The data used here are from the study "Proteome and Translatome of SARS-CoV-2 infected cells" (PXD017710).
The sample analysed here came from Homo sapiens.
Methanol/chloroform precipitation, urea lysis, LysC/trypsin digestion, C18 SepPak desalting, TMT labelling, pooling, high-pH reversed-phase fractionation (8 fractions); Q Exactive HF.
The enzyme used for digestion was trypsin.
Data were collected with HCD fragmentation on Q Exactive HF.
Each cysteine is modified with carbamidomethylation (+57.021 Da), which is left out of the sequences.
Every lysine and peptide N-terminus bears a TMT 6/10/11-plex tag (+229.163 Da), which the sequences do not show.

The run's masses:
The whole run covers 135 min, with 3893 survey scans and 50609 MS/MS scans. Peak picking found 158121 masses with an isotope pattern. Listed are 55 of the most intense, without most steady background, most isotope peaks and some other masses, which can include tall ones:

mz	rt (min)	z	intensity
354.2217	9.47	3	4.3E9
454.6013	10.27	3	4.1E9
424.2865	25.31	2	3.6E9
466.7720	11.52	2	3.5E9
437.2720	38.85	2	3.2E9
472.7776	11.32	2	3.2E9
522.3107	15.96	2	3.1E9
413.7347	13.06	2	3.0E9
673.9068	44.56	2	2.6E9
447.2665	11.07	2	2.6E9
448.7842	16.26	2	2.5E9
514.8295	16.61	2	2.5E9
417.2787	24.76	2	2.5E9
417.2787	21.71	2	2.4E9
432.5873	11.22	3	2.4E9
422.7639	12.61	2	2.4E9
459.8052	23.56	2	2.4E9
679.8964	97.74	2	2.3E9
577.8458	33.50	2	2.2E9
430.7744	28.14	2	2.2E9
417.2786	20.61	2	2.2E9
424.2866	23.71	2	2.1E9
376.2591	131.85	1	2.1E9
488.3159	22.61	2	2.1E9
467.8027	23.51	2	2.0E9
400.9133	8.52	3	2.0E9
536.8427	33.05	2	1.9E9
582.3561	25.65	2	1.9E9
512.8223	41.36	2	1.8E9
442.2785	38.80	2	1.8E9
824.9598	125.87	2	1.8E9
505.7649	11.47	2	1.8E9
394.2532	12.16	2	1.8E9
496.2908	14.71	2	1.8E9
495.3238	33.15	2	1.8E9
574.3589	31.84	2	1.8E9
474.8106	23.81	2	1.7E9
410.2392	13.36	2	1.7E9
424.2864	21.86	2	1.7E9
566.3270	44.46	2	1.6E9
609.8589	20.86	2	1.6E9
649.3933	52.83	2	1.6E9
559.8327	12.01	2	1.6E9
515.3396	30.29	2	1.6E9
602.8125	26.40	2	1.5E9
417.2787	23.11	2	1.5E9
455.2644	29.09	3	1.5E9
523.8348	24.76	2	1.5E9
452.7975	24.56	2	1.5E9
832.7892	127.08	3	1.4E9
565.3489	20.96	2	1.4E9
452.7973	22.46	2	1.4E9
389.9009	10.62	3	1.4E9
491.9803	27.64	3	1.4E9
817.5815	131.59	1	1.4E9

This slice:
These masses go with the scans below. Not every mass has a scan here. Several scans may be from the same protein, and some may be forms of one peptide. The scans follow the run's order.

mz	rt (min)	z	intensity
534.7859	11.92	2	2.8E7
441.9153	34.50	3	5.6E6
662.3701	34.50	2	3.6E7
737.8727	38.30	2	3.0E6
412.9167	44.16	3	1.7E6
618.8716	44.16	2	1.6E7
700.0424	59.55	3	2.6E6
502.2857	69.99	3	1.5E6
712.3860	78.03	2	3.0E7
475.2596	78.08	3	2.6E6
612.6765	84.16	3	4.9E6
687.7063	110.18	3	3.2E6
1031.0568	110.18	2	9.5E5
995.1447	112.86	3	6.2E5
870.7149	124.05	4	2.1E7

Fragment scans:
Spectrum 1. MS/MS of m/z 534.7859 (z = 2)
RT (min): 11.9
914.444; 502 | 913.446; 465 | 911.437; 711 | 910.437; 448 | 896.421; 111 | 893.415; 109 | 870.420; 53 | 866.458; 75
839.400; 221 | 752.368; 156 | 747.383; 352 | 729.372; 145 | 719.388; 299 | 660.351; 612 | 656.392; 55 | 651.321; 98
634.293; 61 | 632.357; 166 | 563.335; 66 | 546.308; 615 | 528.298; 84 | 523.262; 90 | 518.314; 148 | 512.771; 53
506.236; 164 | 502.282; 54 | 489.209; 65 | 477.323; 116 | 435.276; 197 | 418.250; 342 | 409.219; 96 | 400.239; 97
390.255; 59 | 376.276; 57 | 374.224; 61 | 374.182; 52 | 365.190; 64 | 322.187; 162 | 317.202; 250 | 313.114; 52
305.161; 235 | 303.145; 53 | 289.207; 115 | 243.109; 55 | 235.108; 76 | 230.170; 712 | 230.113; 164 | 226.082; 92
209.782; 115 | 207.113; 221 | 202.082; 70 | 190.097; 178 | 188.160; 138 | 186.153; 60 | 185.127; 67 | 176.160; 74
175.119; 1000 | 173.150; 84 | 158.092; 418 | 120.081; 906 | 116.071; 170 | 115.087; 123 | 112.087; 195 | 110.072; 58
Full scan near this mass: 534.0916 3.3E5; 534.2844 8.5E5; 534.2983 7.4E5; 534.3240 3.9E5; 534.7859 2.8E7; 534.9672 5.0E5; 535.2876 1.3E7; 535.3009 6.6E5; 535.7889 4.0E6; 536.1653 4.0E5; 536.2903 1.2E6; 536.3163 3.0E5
Sequence: STQNSFR, 99%
Protein: ATP-dependent DNA helicase Q1 (RECQL, P46063)
Assigned peaks: 175.119 y1 | 120.081 Imm-F | 230.170 tag ion | 546.308 b3 | 660.351 b4 | 158.092 y1-NH3 | 747.383 b5 | 418.250 b2 | 719.388 a5 | 317.202 b1 | 305.161 y2-NH3 | 207.113 SF-CO internal | 112.087 Imm-R-NH3 | 632.357 a4 | 506.236 y4-NH3 | 230.113 TQ internal | 322.187 y2 | 752.368 y6 | 518.314 a3 | 729.372 b5-H2O | 289.207 a1 | 651.321 y5 | 400.239 b2-H2O | 409.219 y3 | 523.262 y4 | 528.298 b3-H2O | 235.108 SF internal | 202.082 NS internal | 634.293 y5-NH3 | 390.255 a2 | 243.109 QN internal

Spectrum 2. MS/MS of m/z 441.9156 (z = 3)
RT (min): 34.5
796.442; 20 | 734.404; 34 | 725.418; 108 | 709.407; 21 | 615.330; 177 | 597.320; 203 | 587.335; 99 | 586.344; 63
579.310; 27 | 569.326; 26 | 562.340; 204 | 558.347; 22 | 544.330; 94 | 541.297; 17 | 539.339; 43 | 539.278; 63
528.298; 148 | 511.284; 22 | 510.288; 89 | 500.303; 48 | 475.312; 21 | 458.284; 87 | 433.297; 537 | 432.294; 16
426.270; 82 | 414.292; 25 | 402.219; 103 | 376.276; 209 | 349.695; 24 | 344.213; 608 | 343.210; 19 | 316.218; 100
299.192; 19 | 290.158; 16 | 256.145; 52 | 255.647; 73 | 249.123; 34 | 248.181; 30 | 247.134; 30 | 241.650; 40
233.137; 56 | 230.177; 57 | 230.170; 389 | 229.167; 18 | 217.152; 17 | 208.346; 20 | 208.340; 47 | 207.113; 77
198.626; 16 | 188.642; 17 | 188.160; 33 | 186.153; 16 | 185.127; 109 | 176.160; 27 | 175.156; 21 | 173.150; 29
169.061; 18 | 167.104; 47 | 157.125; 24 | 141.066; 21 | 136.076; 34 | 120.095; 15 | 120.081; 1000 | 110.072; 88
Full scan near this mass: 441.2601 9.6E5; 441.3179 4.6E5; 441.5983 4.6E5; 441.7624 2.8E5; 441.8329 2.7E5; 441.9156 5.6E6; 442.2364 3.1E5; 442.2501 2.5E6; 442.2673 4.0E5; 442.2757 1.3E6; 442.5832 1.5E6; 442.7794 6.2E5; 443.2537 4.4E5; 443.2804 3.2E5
Sequence: NPSSFEGK, 99%
Protein: Lathosterol oxidase (SC5D, O75845)
Assigned peaks: 120.081 Imm-F | 344.213 b1 | 433.297 y2 | 230.170 tag ion | 376.276 y1 | 562.340 y3 | 597.320 b4-H2O | 615.330 b4 | 528.298 b3 | 316.218 a1 | 587.335 a4 | 544.330 y3-H2O | 510.288 b3-H2O | 500.303 a3 | 709.407 y4 | 796.442 y5 | 188.642 y1^2 | 217.152 y2^2

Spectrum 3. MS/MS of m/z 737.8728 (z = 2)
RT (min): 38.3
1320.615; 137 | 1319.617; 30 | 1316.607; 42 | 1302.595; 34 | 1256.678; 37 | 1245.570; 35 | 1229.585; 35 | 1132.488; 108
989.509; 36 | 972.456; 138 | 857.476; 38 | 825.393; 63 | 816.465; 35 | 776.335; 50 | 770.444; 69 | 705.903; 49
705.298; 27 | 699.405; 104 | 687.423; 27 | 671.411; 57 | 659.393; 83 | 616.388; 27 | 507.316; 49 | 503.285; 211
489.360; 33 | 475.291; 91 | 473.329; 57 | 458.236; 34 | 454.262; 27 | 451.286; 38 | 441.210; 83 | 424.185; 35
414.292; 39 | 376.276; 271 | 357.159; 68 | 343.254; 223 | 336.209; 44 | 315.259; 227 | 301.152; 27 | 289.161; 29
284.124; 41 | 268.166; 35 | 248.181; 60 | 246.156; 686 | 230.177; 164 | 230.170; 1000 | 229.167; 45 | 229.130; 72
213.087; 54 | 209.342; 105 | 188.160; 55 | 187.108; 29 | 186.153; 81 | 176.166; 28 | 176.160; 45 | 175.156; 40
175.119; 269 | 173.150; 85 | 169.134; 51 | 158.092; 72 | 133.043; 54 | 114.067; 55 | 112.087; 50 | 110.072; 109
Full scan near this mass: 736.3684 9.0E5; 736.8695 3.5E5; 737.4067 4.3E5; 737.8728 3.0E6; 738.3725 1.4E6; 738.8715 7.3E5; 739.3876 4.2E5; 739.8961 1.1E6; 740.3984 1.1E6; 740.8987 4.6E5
Sequence: LCPVASCPDAR, 99%
Protein: Leucine-rich repeat and WD repeat-containing protein 1 (LRWD1, Q9UFC0)
Assigned peaks: 230.170 tag ion | 246.156 y2 | 175.119 y1 | 315.259 a1 | 343.254 b1 | 503.285 b2 | 972.456 y9 | 1132.488 y10 | 699.405 b4 | 475.291 a2 | 441.210 y4-NH3 | 158.092 y1-NH3 | 229.130 y2-NH3 | 770.444 b5 | 357.159 CPV internal | 671.411 a4 | 133.043 Imm-C(cam) | 213.087 PD internal | 776.335 y7 | 112.087 Imm-R-NH3 | 284.124 PDA internal | 857.476 b6 | 1229.585 b9 | 268.166 PVA internal | 458.236 y4 | 705.298 y6

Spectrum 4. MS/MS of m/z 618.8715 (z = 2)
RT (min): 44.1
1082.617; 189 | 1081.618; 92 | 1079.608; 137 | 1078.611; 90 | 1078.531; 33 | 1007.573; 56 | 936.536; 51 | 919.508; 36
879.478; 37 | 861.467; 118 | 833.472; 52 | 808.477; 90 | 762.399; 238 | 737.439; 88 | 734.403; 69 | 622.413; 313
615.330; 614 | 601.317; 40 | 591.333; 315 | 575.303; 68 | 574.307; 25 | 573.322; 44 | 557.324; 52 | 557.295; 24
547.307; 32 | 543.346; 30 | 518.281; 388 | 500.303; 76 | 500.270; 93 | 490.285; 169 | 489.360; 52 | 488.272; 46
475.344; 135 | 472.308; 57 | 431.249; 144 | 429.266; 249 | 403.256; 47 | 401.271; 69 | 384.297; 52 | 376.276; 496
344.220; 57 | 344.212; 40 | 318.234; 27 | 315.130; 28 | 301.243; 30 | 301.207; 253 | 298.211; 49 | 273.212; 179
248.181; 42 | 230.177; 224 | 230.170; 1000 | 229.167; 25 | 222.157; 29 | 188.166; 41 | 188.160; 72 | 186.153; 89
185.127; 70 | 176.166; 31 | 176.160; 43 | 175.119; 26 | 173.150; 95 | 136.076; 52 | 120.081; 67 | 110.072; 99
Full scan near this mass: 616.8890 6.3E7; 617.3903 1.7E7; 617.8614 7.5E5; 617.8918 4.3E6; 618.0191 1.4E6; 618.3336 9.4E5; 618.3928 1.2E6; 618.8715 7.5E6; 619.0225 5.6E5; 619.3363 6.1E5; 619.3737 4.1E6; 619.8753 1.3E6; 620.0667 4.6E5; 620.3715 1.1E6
Sequence: AQADFVK, 99%
Protein: Leucine-rich repeat and WD repeat-containing protein 1 (LRWD1, Q9UFC0)
Assigned peaks: 230.170 tag ion | 615.330 b4 | 376.276 y1 | 622.413 y3 | 301.207 b1 | 429.266 b2 | 762.399 b5 | 273.212 a1 | 475.344 y2 | 861.467 b6 | 808.477 y5 | 737.439 y4 | 500.303 b3 | 734.403 a5 | 401.271 a2 | 120.081 Imm-F | 472.308 a3 | 833.472 a6 | 936.536 y6 | 919.508 y6-NH3 | 315.130 QAD internal

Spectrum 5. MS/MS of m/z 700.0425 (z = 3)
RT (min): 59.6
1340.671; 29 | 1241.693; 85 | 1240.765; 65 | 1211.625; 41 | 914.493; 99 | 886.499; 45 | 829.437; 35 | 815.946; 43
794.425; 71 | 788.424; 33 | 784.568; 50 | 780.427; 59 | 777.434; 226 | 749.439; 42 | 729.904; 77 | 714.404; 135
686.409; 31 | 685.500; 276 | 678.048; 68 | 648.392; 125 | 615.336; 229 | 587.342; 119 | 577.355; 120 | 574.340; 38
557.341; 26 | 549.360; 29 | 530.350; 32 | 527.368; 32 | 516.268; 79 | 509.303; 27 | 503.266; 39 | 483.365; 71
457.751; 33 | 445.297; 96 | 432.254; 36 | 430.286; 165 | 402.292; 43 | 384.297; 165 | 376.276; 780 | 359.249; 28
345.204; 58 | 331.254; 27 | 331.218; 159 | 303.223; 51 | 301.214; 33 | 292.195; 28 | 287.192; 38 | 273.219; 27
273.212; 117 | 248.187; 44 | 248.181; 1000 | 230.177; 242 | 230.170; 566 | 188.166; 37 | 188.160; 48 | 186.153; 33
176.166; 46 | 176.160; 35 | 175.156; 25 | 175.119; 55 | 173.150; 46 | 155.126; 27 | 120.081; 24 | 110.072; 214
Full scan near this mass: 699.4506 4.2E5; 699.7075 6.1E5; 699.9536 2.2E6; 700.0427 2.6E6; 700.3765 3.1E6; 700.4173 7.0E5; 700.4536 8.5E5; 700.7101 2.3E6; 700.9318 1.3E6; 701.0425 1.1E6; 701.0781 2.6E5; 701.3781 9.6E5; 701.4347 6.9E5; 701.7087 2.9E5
Sequence: no confident match

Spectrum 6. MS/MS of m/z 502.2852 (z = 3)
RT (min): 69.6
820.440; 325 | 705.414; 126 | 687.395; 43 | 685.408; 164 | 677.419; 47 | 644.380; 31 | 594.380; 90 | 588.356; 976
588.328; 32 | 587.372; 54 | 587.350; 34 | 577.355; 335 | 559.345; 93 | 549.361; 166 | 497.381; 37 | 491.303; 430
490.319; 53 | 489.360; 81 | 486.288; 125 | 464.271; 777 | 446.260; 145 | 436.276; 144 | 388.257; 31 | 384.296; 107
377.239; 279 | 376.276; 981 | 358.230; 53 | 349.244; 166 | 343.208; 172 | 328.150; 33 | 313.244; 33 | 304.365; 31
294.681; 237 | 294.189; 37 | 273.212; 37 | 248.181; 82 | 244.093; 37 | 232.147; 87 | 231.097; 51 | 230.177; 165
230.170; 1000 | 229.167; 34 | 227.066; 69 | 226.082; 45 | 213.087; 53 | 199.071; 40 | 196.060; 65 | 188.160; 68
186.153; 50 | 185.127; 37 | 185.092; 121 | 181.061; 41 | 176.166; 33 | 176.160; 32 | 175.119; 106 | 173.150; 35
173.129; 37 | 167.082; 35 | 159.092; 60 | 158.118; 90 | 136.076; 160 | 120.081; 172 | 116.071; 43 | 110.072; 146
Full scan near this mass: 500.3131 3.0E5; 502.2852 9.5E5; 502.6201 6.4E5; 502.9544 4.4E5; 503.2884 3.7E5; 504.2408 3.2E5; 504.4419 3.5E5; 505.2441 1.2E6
Sequence: no peptide assigned

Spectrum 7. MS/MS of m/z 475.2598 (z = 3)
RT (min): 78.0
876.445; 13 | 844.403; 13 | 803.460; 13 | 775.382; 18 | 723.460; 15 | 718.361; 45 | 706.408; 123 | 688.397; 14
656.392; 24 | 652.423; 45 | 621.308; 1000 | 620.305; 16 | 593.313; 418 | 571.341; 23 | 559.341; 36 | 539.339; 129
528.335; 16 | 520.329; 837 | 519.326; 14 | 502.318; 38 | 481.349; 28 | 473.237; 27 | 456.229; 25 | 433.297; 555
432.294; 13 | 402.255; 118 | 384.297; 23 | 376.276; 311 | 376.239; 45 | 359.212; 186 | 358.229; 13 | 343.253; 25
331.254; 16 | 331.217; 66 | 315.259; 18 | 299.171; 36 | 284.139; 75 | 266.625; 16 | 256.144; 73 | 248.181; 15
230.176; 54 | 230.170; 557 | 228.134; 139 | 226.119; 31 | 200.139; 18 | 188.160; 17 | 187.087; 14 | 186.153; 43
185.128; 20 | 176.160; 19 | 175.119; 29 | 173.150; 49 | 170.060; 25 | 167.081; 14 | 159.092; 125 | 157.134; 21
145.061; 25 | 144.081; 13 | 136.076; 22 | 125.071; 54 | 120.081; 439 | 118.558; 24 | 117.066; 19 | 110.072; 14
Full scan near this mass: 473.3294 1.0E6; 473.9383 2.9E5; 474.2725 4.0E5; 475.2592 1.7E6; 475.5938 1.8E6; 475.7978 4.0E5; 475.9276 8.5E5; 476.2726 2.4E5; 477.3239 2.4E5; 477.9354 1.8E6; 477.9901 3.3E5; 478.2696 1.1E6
Sequence: EDFPWSGK, 99%
Protein: ATP-dependent DNA helicase Q1 (RECQL, P46063)
Assigned peaks: 621.308 b3 | 520.329 y3 | 230.170 tag ion | 433.297 y2 | 120.081 Imm-F | 593.313 a3 | 376.276 y1 | 359.212 b1 | 159.092 Imm-W | 706.408 y4 | 284.139 PW internal | 256.144 PW-CO internal | 331.217 a1 | 718.361 b4 | 502.318 y3-H2O | 145.061 SG internal | 456.229 b2-H2O | 117.066 SG-CO internal | 688.397 y4-H2O | 803.460 y5

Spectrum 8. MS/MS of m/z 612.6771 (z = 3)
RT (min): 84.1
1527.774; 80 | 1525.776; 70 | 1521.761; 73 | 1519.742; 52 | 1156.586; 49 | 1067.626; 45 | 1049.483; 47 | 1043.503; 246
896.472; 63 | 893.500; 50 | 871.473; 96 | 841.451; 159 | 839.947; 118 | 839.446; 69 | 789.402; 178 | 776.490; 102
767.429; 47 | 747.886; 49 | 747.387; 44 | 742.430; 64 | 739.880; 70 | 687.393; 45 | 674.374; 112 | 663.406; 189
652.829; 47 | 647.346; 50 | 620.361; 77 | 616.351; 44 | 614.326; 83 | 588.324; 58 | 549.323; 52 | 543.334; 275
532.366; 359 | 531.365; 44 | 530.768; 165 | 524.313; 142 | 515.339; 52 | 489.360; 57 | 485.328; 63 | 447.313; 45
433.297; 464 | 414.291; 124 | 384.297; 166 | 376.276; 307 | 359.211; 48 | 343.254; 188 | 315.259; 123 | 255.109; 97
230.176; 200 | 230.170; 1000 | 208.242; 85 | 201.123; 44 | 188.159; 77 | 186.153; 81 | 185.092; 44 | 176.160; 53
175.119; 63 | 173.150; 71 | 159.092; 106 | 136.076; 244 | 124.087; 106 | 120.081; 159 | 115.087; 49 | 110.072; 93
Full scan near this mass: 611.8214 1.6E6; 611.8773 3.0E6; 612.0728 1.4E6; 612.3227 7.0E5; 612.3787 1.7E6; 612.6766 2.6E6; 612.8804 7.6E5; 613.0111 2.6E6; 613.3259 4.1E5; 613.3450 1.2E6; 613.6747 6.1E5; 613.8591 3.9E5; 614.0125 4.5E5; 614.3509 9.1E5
Sequence: LAEMDRDLMVGK, 99%
Protein: Protein LZIC (LZIC, Q8WZA0)
Assigned peaks: 230.170 tag ion | 433.297 y2 | 532.366 y3 | 376.276 y1 | 543.334 b3 | 1043.503 b7-NH3 | 663.406 y4 | 343.254 b1 | 789.402 b5 | 530.768 b7^2 | 524.313 y7^2 | 414.291 b2 | 315.259 a1 | 674.374 b4 | 776.490 y5 | 515.339 a3 | 647.346 y9^2 | 747.886 y11^2 iso1 | 1156.586 b8-NH3 | 652.829 b9^2 | 747.387 y11^2

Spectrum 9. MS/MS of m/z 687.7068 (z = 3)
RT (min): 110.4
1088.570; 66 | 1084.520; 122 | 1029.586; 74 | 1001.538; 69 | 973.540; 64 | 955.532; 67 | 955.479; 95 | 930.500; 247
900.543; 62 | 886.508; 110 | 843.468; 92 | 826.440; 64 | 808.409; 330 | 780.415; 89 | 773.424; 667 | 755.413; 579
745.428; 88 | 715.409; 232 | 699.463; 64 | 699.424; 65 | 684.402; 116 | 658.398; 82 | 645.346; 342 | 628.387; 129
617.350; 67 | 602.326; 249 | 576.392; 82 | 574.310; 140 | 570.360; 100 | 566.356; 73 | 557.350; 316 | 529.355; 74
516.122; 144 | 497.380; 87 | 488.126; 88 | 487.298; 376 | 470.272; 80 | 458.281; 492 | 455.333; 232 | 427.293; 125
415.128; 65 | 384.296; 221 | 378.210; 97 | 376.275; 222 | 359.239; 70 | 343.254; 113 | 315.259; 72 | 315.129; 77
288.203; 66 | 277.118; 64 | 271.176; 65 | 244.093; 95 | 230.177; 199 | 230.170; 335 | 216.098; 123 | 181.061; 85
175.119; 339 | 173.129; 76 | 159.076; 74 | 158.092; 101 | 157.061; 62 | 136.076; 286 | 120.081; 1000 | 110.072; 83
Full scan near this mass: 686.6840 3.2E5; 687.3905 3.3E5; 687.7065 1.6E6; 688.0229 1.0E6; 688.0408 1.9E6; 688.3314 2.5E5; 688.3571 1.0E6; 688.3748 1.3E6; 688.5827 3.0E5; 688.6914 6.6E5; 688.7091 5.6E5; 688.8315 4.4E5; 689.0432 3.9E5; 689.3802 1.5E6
Sequence: IDVESLSSASQLDQALR, 99%
Protein: Epithelial splicing regulatory protein 1 (ESRP1, Q6NXG1)
Assigned peaks: 773.424 b5 | 755.413 b5-H2O | 458.281 b2 | 487.298 y4 | 175.119 y1 | 230.170 tag ion | 557.350 b3 | 602.326 y5 | 930.500 y8 | 715.409 y6 | 216.098 SQ internal | 343.254 b1 | 886.508 b6 | 158.092 y1-NH3 | 244.093 DQ internal | 843.468 y7 | 745.428 a5 | 470.272 y4-NH3 | 315.129 DQA internal | 159.076 SA internal | 529.355 a3 | 315.259 a1 | 359.239 y3 | 1001.538 y9 | 955.532 b7-H2O | 288.203 y2 | 1088.570 y10 | 271.176 y2-NH3 | 826.440 y7-NH3 | 973.540 b7

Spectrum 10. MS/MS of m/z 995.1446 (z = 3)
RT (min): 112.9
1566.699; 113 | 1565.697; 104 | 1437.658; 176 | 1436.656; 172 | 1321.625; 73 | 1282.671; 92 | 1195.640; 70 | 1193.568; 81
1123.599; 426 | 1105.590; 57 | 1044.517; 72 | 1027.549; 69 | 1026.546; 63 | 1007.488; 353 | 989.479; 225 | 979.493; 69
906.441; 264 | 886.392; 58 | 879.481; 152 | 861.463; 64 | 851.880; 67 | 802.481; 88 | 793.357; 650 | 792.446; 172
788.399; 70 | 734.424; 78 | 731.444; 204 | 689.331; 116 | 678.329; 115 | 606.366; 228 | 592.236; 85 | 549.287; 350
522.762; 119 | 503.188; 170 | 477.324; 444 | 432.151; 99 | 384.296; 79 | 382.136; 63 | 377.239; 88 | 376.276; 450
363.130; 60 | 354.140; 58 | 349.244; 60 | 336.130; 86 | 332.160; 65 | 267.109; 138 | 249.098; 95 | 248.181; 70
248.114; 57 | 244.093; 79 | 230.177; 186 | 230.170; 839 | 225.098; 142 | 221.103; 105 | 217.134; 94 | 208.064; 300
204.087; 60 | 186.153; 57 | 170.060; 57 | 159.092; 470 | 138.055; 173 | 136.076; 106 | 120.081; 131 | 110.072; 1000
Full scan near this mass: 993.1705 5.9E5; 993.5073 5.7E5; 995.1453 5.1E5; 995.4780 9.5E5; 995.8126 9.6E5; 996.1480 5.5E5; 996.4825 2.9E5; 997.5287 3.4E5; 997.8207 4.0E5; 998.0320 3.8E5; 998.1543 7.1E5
Sequence: FGDEDLTWQDEHSAPFSWETK, 99%
Protein: Uncharacterized protein C1orf198 (C1orf198, Q9H425)
Assigned peaks: 110.072 Imm-H | 230.170 tag ion | 793.357 b5 | 159.092 Imm-W | 376.276 y1 | 477.324 y2 | 1123.599 y7 | 1007.488 b7 | 549.287 b3 | 906.441 b6 | 606.366 y3 | 1437.658 b10 iso1 | 792.446 y4 | 1436.656 b10 | 879.481 y5 | 225.098 HS internal | 267.109 EH internal | 120.081 Imm-F | 678.329 b4 | 1566.699 b11 iso1 | 1565.697 b11 | 249.098 EH-H2O internal | 377.239 b1 | 336.130 EHS-H2O internal | 1193.568 b8 | 244.093 QD internal | 1321.625 b9 | 1027.549 y6 iso1 | 979.493 a7 | 851.880 b12^2 | 332.160 PFS internal | 861.463 y5-H2O | 1026.546 y6 | 382.136 DEH internal | 349.244 a1 | 354.140 EHS internal | 886.392 b13-H2O^2 | 1105.590 y7-H2O

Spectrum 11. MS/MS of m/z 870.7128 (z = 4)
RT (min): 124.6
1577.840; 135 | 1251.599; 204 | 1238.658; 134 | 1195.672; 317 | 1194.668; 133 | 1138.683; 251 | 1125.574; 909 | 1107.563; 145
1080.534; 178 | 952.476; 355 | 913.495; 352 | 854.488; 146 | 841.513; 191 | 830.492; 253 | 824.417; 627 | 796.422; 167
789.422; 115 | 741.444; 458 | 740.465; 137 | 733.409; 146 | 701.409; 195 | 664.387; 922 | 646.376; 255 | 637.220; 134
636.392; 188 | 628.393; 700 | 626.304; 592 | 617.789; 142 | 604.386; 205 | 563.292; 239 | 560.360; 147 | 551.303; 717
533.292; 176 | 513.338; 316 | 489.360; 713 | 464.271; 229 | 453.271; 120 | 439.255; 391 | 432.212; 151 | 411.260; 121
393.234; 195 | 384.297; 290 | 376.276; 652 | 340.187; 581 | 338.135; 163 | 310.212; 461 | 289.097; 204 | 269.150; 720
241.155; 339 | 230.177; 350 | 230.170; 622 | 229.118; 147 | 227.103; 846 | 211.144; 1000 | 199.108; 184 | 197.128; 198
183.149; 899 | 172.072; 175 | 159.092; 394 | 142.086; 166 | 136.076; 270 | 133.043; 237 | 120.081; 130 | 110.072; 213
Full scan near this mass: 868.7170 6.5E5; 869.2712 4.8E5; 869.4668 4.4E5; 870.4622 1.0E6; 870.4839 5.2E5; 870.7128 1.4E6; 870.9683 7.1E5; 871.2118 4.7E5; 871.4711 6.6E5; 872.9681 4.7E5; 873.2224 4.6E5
Sequence: no confident match

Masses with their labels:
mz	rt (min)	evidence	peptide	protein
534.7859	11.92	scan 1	STQNSFR	RECQL
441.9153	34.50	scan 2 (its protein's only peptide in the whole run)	NPSSFEGK	SC5D (rests on one peptide)
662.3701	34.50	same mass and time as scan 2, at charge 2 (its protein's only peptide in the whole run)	NPSSFEGK	SC5D (rests on one peptide)
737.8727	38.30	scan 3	LCPVASCPDAR	LRWD1
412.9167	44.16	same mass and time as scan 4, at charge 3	AQADFVK	LRWD1
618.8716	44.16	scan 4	AQADFVK	LRWD1
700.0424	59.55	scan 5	unassigned	-
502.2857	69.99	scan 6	unassigned	-
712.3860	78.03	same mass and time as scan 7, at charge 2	EDFPWSGK	RECQL
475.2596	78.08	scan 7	EDFPWSGK	RECQL
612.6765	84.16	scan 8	LAEMDRDLMVGK	LZIC
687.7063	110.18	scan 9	IDVESLSSASQLDQALR	ESRP1
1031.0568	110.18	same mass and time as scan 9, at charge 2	IDVESLSSASQLDQALR	ESRP1
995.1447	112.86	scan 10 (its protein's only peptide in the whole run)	FGDEDLTWQDEHSAPFSWETK	C1orf198 (rests on one peptide)
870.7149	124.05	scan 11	unassigned	-

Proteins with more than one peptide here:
- Scans 1 and 7: 2 peptides of ATP-dependent DNA helicase Q1 (RECQL, P46063). These scans cover residues 71-78 and 593-599 of its 649 residues.
- Scans 3 and 4: 2 peptides of Leucine-rich repeat and WD repeat-containing protein 1 (LRWD1, Q9UFC0). These scans cover residues 165-171 and 448-458 of its 647 residues.